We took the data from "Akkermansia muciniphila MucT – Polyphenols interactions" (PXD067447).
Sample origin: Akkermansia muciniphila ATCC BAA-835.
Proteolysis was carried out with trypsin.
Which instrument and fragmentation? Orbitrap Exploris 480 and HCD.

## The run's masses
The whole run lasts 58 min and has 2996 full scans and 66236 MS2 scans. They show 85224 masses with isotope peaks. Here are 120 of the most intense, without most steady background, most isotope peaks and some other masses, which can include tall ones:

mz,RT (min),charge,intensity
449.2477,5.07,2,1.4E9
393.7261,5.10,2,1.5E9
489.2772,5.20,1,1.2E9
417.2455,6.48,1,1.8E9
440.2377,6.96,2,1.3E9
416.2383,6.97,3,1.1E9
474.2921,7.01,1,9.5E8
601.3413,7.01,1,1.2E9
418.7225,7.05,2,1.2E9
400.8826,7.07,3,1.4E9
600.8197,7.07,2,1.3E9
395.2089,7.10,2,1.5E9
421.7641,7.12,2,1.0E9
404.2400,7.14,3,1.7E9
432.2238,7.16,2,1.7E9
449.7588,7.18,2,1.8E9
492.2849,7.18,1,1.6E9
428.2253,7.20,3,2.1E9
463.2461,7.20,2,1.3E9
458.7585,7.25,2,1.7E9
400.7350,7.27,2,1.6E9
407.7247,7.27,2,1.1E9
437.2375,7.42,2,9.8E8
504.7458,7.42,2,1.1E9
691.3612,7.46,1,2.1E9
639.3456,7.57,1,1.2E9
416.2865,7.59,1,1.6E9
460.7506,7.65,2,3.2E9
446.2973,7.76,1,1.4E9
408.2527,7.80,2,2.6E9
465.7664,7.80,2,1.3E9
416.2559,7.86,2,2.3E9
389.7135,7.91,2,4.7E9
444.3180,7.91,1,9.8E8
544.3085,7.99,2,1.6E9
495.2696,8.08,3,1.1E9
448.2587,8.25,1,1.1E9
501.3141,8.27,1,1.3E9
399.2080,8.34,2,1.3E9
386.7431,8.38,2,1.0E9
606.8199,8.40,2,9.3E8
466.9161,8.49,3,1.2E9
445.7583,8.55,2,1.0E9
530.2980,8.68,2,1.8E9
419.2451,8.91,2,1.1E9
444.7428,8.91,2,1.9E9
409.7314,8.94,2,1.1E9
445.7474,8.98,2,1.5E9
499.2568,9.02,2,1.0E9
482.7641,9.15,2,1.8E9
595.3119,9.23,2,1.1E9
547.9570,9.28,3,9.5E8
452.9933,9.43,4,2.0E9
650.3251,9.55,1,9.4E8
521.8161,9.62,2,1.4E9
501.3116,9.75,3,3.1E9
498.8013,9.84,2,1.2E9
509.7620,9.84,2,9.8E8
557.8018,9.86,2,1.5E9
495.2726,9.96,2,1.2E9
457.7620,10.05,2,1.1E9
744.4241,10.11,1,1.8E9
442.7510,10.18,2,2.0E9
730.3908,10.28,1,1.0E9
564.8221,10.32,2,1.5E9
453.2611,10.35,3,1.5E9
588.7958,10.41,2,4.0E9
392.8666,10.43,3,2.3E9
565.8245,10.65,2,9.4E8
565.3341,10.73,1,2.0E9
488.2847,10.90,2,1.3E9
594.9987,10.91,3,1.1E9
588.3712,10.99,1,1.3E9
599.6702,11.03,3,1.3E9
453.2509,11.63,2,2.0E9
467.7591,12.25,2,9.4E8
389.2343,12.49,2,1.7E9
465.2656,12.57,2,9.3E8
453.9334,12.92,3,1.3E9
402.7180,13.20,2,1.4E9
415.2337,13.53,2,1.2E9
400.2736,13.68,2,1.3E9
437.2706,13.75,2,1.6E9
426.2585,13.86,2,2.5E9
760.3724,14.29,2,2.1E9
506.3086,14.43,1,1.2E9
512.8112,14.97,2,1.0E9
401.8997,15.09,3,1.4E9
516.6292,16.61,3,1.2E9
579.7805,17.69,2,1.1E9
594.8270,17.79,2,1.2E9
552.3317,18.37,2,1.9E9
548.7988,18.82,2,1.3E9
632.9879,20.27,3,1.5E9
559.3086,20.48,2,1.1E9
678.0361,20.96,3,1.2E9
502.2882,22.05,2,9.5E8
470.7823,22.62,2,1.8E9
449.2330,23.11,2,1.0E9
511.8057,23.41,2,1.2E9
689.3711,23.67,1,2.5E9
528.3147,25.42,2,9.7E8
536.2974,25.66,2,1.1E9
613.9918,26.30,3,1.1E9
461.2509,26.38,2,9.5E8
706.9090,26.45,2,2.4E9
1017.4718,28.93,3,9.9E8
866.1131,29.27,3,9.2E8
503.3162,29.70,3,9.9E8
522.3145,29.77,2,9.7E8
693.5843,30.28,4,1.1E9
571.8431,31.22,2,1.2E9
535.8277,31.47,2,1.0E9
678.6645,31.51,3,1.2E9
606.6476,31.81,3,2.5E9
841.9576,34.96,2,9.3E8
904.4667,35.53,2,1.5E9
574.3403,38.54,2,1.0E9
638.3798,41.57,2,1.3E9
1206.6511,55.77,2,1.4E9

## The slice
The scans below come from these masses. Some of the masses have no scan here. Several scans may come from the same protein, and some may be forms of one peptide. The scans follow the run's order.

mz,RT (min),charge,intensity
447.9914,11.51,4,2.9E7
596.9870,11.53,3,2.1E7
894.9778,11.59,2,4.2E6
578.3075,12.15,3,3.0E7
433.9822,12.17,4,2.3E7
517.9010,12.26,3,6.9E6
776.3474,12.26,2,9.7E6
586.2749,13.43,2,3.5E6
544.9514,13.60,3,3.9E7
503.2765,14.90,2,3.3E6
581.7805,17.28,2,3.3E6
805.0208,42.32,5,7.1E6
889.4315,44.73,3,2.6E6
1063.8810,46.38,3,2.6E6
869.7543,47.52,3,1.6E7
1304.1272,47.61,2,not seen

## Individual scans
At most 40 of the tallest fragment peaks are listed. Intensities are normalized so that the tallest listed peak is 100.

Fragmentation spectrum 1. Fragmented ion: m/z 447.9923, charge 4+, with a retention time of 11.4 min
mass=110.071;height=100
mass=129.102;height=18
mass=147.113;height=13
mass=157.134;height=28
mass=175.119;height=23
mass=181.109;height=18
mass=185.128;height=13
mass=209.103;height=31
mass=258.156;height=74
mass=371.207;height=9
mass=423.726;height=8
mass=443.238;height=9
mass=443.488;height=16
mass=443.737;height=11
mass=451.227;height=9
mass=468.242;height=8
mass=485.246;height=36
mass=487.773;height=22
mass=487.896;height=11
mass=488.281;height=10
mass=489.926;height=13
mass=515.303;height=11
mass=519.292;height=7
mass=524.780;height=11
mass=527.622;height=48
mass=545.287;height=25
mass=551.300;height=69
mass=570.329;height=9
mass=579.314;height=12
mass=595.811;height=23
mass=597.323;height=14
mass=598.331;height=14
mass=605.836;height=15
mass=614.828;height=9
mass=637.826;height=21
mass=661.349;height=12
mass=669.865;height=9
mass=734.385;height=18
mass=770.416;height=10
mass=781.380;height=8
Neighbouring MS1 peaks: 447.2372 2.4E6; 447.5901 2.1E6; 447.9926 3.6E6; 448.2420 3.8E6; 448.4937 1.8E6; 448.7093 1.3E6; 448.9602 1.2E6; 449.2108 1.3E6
Proposed sequence: HALEQAERLPEPSRR
Certainty: very strong
Competing matches: none found
Source protein: SufBD protein (Amuc_0489, B2UNV7)
Fragment matches:
- 110.071: imm. H
- 157.134: internal AL-28
- 175.119: y_1
- 181.109: a_2
- 185.128: internal AL
- 209.103: b_2
- 258.156: y_4^2+
- 371.207: y_6^2+
- 443.488: precursor-18^4+
- 443.737: precursor-17^4+
- 451.227: b_4
- 468.242: b_8^2+
- 485.246: internal QAER
- 489.926: y_12^3+
- 515.303: y_4
- 524.780: b_9^2+
- 527.622: y_13^3+
- 551.300: y_14^3+
- 597.323: y_10-17^2+
- 605.836: y_10^2+
- 637.826: b_11^2+
- 661.349: y_11-17^2+
- 669.865: y_11^2+
- 734.385: y_12^2+

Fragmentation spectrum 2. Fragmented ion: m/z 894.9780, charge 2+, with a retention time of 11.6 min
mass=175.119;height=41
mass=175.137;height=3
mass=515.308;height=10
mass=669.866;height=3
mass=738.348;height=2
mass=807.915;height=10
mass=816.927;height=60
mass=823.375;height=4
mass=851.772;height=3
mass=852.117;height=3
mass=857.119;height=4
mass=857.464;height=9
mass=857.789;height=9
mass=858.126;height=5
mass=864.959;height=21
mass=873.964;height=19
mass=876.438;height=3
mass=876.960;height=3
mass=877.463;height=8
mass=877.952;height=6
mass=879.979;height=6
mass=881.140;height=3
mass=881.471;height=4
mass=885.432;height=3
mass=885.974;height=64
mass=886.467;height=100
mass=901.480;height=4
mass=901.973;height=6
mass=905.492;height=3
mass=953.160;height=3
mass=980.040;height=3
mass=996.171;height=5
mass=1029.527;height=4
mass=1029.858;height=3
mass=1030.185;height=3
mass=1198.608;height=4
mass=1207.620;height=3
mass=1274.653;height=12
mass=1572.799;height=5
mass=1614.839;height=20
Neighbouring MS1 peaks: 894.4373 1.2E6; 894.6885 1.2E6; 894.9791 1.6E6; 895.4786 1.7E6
The same neutral mass as scan 1, in a different charge state and at about the same time. Shared peaks include that scan's y_1, y_4 and y_11^2+.
Proposed sequence: HALEQAERLPEPSRR
Certainty: weak
Competing matches: none found
Source protein: SufBD protein (Amuc_0489, B2UNV7), if the peptide is right
Fragment matches:
- 175.119: y_1
- 515.308: y_4
- 669.866: y_11^2+
- 807.915: b_14^2+
- 885.974: precursor-18^2+
- 886.467: precursor-17^2+
- 1274.653: b_11
- 1614.839: b_14

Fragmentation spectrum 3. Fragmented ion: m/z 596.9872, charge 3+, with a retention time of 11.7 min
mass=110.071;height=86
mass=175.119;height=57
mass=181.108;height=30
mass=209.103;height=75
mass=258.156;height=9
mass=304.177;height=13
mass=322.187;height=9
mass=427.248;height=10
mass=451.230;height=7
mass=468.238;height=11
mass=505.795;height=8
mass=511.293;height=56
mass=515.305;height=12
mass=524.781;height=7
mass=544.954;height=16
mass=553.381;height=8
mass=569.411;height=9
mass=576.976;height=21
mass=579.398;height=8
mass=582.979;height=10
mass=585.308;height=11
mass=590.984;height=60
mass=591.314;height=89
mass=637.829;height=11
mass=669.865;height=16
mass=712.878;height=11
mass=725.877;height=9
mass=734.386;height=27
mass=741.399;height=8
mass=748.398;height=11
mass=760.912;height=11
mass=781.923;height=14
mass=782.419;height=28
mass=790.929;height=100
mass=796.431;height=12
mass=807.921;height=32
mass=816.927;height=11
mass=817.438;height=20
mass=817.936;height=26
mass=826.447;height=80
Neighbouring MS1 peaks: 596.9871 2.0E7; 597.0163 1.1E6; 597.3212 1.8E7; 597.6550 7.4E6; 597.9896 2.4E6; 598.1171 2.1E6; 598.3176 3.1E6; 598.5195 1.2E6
Same neutral mass as scan 1, in a different charge state and at about the same time. The peaks in common include scan 1's b_8^2+, b_9^2+, b_11^2+, y_1, y_4, y_4^2+, y_11^2+ and y_12^2+.
Proposed sequence: HALEQAERLPEPSRR
Certainty: very strong
Competing matches: none found
Source protein: SufBD protein (Amuc_0489, B2UNV7)
Fragment matches:
- 110.071: imm. H
- 175.119: y_1
- 181.108: a_2
- 209.103: b_2
- 258.156: y_4^2+
- 304.177: b_3-18
- 322.187: b_3
- 451.230: b_4
- 468.238: b_8^2+
- 505.795: y_8^2+
- 515.305: y_4
- 524.781: b_9^2+
- 590.984: precursor-18^3+
- 591.314: precursor-17^3+
- 637.829: b_11^2+
- 669.865: y_11^2+
- 725.877: y_12-17^2+
- 734.386: y_12^2+
- 741.399: y_6
- 781.923: y_13-18^2+
- 782.419: y_13-17^2+
- 790.929: y_13^2+
- 807.921: b_14^2+
- 817.438: y_14-18^2+
- 817.936: y_14-17^2+
- 826.447: y_14^2+

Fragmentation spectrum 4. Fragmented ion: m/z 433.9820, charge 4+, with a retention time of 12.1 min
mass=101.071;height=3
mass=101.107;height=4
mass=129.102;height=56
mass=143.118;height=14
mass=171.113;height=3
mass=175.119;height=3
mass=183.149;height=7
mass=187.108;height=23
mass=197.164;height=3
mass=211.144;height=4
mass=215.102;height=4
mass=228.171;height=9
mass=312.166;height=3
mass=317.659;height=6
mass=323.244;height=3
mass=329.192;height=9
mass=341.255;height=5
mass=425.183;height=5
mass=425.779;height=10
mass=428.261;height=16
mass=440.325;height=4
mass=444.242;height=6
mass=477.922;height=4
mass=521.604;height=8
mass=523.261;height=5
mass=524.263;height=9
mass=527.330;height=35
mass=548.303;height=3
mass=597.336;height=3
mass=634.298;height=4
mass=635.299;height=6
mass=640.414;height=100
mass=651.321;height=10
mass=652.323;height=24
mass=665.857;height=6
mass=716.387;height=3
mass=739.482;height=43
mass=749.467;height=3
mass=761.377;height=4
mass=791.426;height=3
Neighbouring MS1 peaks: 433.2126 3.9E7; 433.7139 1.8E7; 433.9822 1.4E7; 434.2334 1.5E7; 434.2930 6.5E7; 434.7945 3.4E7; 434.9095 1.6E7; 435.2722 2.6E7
Proposed sequence: AVMTHGFVVDKDTGKK
Certainty: strong
Competing matches: none found
Source protein: Isoleucine--tRNA ligase (ileS, B2UM84)
Fragment matches:
- 101.107: imm. K
- 129.102: y_1-18
- 143.118: a_2
- 171.113: b_2
- 444.242: y_12^3+
- 477.922: y_13^3+
- 521.604: y_14^3+
- 548.303: y_5
- 597.336: y_11^2+
- 665.857: y_12^2+
- 716.387: y_13^2+
- 791.426: y_7
Likely also present: KVIVVPGR/2 at m/z 434.29, with y_1 175.119, b_2 228.171, y_3 329.192, b_3 341.255, y_4 428.261, b_4 440.325, y_5 527.330, y_6 640.414, y_7 739.482

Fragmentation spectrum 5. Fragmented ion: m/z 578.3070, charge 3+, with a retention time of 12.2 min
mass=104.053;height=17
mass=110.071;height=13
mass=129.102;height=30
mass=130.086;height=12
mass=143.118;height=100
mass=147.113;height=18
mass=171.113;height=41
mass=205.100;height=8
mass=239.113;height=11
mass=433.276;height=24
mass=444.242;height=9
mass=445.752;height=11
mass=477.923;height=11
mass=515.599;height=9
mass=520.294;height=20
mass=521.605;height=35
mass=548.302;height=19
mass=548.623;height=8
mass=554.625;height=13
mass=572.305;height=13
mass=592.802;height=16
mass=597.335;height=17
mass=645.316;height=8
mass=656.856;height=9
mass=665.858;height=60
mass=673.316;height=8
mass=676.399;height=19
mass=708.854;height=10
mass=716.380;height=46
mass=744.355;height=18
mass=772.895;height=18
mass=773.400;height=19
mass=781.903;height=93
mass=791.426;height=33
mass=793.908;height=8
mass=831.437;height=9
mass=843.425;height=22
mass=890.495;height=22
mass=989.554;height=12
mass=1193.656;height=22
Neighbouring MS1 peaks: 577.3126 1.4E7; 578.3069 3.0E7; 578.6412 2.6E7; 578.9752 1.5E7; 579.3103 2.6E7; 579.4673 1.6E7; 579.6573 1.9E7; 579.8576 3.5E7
Same neutral mass as scan 4, in a different charge state and at about the same time. Recurring here: that scan's b_2, y_5, y_7, y_11^2+, y_12^2+, y_13^2+, y_13^3+ and y_14^3+.
Proposed sequence: AVMTHGFVVDKDTGKK
Certainty: very strong
Competing matches: none found
Source protein: Isoleucine--tRNA ligase (ileS, B2UM84)
Fragment matches:
- 104.053: imm. M
- 110.071: imm. H
- 129.102: y_1-18
- 130.086: y_1-17
- 143.118: a_2
- 147.113: y_1
- 171.113: b_2
- 239.113: internal TH
- 433.276: y_4
- 445.752: y_8^2+
- 477.923: y_13^3+
- 521.605: y_14^3+
- 548.302: y_5
- 554.625: y_15^3+
- 572.305: precursor-18^3+
- 597.335: y_11^2+
- 656.856: y_12-18^2+
- 665.858: y_12^2+
- 676.399: y_6
- 716.380: y_13^2+
- 744.355: b_7
- 772.895: y_14-18^2+
- 773.400: y_14-18^2+ isotope
- 781.903: y_14^2+
- 791.426: y_7
- 793.908: b_15^2+
- 831.437: y_15^2+
- 843.425: b_8
- 890.495: y_8
- 989.554: y_9
- 1193.656: y_11

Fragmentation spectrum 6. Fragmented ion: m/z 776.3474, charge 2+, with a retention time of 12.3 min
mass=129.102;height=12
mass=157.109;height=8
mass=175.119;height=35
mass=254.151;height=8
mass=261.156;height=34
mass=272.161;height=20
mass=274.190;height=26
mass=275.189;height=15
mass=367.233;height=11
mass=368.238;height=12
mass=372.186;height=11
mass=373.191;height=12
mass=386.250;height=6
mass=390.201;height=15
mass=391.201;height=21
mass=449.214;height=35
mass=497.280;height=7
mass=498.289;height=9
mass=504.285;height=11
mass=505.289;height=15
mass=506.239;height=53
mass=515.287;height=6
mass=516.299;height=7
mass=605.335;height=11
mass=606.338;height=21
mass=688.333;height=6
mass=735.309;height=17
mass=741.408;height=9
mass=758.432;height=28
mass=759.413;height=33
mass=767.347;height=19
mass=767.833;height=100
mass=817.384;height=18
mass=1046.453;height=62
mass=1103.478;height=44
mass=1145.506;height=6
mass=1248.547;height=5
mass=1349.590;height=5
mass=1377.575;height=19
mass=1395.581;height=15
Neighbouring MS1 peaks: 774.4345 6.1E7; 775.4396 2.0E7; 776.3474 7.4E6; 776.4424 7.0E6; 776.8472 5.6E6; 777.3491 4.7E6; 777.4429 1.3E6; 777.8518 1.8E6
Proposed sequence: RYEPAAEGGDVCER
Certainty: very strong
Competing matches: none found
Source protein: Isoleucine--tRNA ligase (ileS, B2UM84)
Fragment matches:
- 157.109: y_1-18
- 175.119: y_1
- 449.214: b_3
- 506.239: y_4
- 735.309: y_7
- 767.347: precursor-18^2+
- 767.833: precursor-17^2+
- 817.384: b_7
- 1046.453: b_10
- 1103.478: y_11
- 1377.575: b_13
- 1395.581: y_13

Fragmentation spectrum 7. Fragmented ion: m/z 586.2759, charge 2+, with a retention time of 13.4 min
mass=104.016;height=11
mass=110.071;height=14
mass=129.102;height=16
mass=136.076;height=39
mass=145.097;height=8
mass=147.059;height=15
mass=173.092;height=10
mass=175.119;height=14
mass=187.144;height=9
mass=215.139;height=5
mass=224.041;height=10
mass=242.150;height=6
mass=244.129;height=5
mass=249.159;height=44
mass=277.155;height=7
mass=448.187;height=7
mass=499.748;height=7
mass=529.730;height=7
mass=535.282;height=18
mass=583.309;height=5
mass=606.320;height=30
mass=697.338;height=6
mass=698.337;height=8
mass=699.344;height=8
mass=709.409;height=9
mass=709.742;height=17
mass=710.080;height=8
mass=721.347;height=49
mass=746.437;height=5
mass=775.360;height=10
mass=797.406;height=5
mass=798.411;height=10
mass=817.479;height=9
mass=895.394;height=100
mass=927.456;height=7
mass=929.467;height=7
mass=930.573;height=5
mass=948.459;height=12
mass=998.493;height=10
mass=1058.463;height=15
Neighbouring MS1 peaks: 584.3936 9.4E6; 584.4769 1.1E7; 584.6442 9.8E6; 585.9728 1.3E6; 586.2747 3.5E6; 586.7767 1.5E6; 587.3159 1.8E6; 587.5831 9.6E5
Proposed sequence: LYC[Propionamide]DASSSVR
Certainty: strong
Competing matches: none found
Source protein: Isoleucine--tRNA ligase (ileS, B2UM84)
Fragment matches:
- 136.076: imm. Y
- 175.119: y_1
- 249.159: a_2
- 277.155: b_2
- 529.730: y_9^2+
- 535.282: y_5
- 606.320: y_6
- 721.347: y_7
- 895.394: y_8
- 1058.463: y_9

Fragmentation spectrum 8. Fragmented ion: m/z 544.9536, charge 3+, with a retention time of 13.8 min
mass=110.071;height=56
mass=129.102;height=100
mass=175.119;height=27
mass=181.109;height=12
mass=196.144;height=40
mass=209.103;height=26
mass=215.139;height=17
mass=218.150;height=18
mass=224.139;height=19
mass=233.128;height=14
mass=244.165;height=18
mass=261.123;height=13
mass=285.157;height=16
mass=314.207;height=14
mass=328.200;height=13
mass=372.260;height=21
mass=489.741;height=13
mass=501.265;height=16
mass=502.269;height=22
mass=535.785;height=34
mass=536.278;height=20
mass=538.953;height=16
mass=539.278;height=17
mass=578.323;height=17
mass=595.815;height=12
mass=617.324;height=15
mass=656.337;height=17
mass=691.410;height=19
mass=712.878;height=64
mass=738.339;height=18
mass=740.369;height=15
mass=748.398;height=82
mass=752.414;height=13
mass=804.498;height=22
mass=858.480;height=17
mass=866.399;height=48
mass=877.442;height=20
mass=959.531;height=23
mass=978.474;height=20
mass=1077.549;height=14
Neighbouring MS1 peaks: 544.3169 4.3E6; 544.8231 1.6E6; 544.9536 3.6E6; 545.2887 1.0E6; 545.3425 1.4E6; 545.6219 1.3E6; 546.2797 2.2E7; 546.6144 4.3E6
Against scan 3, this peptide measures about 156.10 Da lighter. Shared peaks include scan 3's b_2 and y_1. Shifted by that mass, divided by the ion's charge: that scan's y_12^2+ to 656.337 (y_11^2+ here), y_13^2+ to 712.878 (y_12^2+ here), y_14^2+ to 748.398 (y_13^2+ here).
Proposed sequence: HALEQAERLPEPSR
Certainty: strong
Competing matches: none found
Source protein: SufBD protein (Amuc_0489, B2UNV7)
Fragment matches:
- 110.071: imm. H
- 175.119: y_1
- 181.109: a_2
- 209.103: b_2
- 538.953: precursor-18^3+
- 539.278: precursor-17^3+
- 656.337: y_11^2+
- 712.878: y_12^2+
- 748.398: y_13^2+

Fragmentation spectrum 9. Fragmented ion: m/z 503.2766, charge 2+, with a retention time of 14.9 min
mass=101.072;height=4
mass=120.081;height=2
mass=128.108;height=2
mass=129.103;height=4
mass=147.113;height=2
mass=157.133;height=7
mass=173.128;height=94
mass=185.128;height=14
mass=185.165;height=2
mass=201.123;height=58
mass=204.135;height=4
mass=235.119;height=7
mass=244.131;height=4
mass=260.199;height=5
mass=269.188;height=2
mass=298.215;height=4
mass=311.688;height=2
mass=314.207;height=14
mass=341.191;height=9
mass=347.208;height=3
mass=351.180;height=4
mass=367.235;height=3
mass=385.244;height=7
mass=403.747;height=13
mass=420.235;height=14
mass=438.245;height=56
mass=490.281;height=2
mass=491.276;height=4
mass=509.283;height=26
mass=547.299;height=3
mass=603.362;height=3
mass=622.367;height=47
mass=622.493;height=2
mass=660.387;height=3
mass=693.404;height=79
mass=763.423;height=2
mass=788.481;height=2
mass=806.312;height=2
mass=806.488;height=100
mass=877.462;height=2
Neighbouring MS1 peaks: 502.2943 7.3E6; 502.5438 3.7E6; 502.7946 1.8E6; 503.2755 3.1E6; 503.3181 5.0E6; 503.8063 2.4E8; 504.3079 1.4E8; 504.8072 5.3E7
Proposed sequence: KDNMEKIK
Certainty: very weak
Competing matches: none found
Source protein: Uncharacterized protein (AMLFYP55_02356, A0A6N2SYR1), if the peptide is right
Fragment matches:
- 129.103: y_1-18
- 147.113: y_1
- 244.131: b_2
- 260.199: y_2
- 877.462: y_7
Likely also present: TVIALAPHGK/2 at m/z 503.81, with b_2 201.123, y_2 204.135, b_3 314.207, y_3 341.191, b_4 385.244, y_4 438.245, y_5 509.283, y_6 622.367, y_7 693.404, y_8 806.488

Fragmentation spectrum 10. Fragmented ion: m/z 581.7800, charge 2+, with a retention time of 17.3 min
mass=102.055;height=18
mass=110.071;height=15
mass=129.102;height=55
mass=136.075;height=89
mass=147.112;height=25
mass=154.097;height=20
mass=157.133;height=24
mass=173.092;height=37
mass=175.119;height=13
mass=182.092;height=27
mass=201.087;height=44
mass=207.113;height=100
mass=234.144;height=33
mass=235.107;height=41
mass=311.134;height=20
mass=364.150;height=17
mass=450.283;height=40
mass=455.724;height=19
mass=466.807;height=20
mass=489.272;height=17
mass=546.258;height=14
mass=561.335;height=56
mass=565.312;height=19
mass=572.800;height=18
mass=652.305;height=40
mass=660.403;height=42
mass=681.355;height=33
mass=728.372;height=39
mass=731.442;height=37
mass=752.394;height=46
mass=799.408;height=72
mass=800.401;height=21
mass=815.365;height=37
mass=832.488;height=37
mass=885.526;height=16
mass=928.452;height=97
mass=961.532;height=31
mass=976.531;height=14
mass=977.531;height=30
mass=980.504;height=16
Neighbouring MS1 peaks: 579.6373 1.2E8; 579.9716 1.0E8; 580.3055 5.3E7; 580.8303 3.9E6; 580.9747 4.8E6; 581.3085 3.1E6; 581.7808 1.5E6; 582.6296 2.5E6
Proposed sequence: AYEAYDFRK
Certainty: very strong
Competing matches: none found
Source protein: Isoleucine--tRNA ligase (ileS, B2UM84)
Fragment matches:
- 102.055: imm. E
- 129.102: y_1-18
- 136.075: imm. Y
- 147.112: y_1
- 173.092: internal EA-28
- 201.087: internal EA
- 207.113: a_2
- 235.107: b_2
- 364.150: b_3
- 450.283: y_3
- 455.724: y_7-18^2+
- 546.258: y_8^2+
- 565.312: y_4
- 728.372: y_5
- 799.408: y_6
- 928.452: y_7

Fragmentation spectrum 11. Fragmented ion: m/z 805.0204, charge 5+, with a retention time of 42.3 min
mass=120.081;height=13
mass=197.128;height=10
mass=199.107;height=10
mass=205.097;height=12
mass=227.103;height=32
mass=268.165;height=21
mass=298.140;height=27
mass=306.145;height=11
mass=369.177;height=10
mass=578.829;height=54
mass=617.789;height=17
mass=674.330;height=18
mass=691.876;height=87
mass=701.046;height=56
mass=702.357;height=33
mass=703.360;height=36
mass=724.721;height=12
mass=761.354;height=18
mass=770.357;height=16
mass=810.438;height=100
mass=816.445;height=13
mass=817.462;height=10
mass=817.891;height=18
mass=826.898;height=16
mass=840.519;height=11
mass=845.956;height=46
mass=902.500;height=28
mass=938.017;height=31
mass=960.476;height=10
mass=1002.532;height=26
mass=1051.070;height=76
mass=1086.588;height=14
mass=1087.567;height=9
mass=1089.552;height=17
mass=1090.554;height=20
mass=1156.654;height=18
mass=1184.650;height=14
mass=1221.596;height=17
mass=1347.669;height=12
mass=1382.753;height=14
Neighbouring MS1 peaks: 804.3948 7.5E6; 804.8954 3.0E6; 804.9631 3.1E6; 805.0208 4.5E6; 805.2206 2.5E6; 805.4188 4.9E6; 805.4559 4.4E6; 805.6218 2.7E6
Proposed sequence: FGTPGNESLEHVEAALPVAPEALAPIIREHASMPEALR selected as M+1
Certainty: strong
Competing matches: none found
Source protein: SufBD protein (Amuc_0489, B2UNV7)
Fragment matches:
- 120.081: imm. F
- 197.128: internal PV
- 199.107: internal TP
- 205.097: b_2
- 227.103: internal PE
- 268.165: internal PVA
- 298.140: internal APE
- 306.145: b_3
- 369.177: internal APEA
- 701.046: y_19^3+
- 724.721: y_20^3+
- 761.354: b_15-18^2+
- 770.357: b_15^2+
- 810.438: y_14^2+
- 817.891: b_16-18^2+
- 826.898: b_16^2+
- 845.956: y_15^2+
- 902.500: y_16^2+
- 938.017: y_17^2+
- 960.476: b_19^2+
- 1002.532: y_18^2+
- 1051.070: y_19^2+
- 1086.588: y_20^2+
- 1184.650: y_22^2+

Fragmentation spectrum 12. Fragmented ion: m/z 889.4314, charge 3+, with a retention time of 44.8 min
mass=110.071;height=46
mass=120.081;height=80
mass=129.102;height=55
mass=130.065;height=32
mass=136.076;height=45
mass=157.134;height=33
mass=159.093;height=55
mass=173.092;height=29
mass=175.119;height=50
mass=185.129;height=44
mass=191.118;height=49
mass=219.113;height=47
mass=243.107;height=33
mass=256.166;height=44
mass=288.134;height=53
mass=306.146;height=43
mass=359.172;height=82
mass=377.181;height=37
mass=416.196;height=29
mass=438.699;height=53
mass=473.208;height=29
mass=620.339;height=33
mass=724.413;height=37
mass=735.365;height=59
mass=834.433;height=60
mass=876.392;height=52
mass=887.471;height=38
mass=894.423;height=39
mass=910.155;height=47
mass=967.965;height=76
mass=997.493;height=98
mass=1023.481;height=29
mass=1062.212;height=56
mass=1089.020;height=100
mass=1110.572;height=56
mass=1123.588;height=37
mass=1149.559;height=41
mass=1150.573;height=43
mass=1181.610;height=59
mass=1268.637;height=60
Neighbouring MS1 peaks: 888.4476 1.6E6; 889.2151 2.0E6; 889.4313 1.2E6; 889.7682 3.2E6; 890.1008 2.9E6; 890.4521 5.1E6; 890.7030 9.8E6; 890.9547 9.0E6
Proposed sequence: AFSAINQFCTSDLSALYVDTTKDR
Certainty: very strong
Competing matches: none found
Source protein: Isoleucine--tRNA ligase (ileS, B2UM84)
Fragment matches:
- 120.081: imm. F
- 136.076: imm. Y
- 157.134: internal AI-28
- 175.119: y_1
- 185.129: internal AI
- 191.118: a_2
- 219.113: b_2
- 243.107: internal NQ
- 288.134: b_3-18
- 306.146: b_3
- 359.172: b_4-18
- 377.181: b_4
- 620.339: y_5
- 735.365: y_6
- 834.433: y_7
- 894.423: y_16^2+
- 967.965: y_17^2+
- 997.493: y_8
- 1023.481: y_18-17^2+
- 1089.020: y_19^2+
- 1110.572: y_9
- 1181.610: y_10
- 1268.637: y_11

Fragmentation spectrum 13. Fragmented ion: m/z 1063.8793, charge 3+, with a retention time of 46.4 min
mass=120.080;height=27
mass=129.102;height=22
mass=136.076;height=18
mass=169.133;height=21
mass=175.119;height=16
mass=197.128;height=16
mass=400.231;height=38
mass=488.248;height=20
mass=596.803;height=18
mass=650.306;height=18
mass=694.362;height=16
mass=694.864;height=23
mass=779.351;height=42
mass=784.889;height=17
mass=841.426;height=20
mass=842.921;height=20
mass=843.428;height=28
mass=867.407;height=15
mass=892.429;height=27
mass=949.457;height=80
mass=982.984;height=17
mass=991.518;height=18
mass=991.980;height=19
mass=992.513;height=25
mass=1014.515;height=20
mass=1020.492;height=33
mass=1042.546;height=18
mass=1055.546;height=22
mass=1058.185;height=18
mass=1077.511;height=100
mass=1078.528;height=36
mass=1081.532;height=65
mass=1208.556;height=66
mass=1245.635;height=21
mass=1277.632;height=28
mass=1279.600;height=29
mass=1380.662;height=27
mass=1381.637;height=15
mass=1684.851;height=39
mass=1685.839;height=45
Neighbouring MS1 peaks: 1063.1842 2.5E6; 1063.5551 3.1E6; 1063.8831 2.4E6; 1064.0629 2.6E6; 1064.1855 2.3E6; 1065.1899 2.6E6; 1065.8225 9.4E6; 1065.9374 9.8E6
Proposed sequence: unidentified

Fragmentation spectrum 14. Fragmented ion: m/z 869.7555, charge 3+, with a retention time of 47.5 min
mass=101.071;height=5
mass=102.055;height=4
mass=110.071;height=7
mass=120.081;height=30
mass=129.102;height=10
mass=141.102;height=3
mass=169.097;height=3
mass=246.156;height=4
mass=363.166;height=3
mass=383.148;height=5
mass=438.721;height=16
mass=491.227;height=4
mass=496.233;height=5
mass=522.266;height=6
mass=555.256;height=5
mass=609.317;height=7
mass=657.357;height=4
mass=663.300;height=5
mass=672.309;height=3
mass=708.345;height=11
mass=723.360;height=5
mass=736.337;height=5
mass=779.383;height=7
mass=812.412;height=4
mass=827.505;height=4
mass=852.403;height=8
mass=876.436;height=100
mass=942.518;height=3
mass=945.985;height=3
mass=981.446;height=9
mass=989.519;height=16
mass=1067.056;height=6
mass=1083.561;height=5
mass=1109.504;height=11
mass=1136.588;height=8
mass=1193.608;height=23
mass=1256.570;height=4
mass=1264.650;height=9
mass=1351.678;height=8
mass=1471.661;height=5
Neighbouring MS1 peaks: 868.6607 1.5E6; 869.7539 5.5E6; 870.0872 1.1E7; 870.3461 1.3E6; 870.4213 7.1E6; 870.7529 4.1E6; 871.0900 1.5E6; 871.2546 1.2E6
Proposed sequence: MNHLLNEEQFSAGFLPAWFEAR
Certainty: very strong
Competing matches: none found
Source protein: SufBD protein (Amuc_0489, B2UNV7)
Fragment matches:
- 101.071: imm. Q
- 102.055: imm. E
- 110.071: imm. H
- 120.081: imm. F
- 141.102: internal PA-28
- 169.097: internal PA
- 246.156: y_2
- 363.166: internal QFS
- 383.148: b_3
- 438.721: y_7^2+
- 491.227: b_8^2+
- 496.233: b_4
- 522.266: y_4
- 555.256: b_9^2+
- 609.317: b_5
- 663.300: b_11-18^2+
- 672.309: b_11^2+
- 708.345: y_5
- 723.360: b_6
- 736.337: b_13^2+
- 779.383: y_6
- 852.403: b_7
- 876.436: y_7
- 981.446: b_8
- 989.519: y_8
- 1109.504: b_9
- 1136.588: y_9
- 1193.608: y_10
- 1256.570: b_10
- 1264.650: y_11
- 1351.678: y_12
- 1471.661: b_13

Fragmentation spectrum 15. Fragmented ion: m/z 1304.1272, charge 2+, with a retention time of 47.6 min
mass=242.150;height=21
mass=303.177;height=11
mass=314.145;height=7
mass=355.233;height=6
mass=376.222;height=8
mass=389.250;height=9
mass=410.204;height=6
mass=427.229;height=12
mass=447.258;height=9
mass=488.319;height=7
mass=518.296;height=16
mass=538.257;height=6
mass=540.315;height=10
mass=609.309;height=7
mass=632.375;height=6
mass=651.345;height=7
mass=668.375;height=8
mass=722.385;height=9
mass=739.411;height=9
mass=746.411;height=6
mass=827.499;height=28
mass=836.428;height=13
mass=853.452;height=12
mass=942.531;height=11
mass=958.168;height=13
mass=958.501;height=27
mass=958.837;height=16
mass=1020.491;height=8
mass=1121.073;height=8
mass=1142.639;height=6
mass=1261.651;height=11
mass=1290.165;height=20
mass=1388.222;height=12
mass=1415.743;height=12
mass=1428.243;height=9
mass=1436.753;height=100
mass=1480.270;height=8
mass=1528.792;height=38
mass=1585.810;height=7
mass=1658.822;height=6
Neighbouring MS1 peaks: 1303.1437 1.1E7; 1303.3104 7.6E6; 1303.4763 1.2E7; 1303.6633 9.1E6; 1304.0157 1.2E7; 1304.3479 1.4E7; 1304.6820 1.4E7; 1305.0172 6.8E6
Proposed sequence: MNHLLNEEQFSAGFLPAWFEAR
Certainty: weak
Competing matches: none found
Source protein: SufBD protein (Amuc_0489, B2UNV7), if the peptide is right
Fragment matches:
- 609.309: b_5
Likely also present: IVYAAIDMANEGTDSIDPLEVITR/2 at m/z 1303.66, with b_3 376.222, y_3 389.250, b_4 447.258, y_4 488.319, b_5 518.296, b_7 746.411, y_7 827.499, y_8 942.531, y_10 1142.639, y_13 1415.743, y_15 1658.822

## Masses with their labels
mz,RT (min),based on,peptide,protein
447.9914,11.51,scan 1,HALEQAERLPEPSRR,SufBD protein (B2UNV7)
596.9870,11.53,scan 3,HALEQAERLPEPSRR,SufBD protein (B2UNV7)
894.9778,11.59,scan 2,HALEQAERLPEPSRR (uncertain),"SufBD protein (B2UNV7), if the peptide is right"
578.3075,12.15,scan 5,AVMTHGFVVDKDTGKK,ileS
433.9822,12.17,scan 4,AVMTHGFVVDKDTGKK,ileS
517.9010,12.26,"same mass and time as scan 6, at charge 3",RYEPAAEGGDVCER,ileS
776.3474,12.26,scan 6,RYEPAAEGGDVCER,ileS
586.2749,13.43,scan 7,LYC[Propionamide]DASSSVR,ileS
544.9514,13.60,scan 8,HALEQAERLPEPSR,SufBD protein (B2UNV7)
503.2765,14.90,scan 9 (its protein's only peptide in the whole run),KDNMEKIK (only a guess),"Uncharacterized protein (A0A6N2SYR1), if the peptide is right (rests on one peptide)"
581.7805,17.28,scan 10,AYEAYDFRK,ileS
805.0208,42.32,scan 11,FGTPGNESLEHVEAALPVAPEALAPIIREHASMPEALR selected as M+1,SufBD protein (B2UNV7)
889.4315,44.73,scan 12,AFSAINQFCTSDLSALYVDTTKDR,ileS
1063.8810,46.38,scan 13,unknown,-
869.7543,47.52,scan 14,MNHLLNEEQFSAGFLPAWFEAR,SufBD protein (B2UNV7)
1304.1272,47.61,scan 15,MNHLLNEEQFSAGFLPAWFEAR (uncertain),"SufBD protein (B2UNV7), if the peptide is right"

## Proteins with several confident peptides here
- Scans 1, 3, 8, 11 and 14: 4 peptides of SufBD protein (Amuc_0489, B2UNV7). These scans cover residues 1-22, 25-39 and 45-82 of its 417 residues. Scans 2 and 15 may belong here too.
- Scans 4, 5, 6, 7, 10 and 12: 5 peptides of Isoleucine--tRNA ligase (ileS, B2UM84). These scans cover residues 582-597, 700-742 and 890-903 of its 909 residues.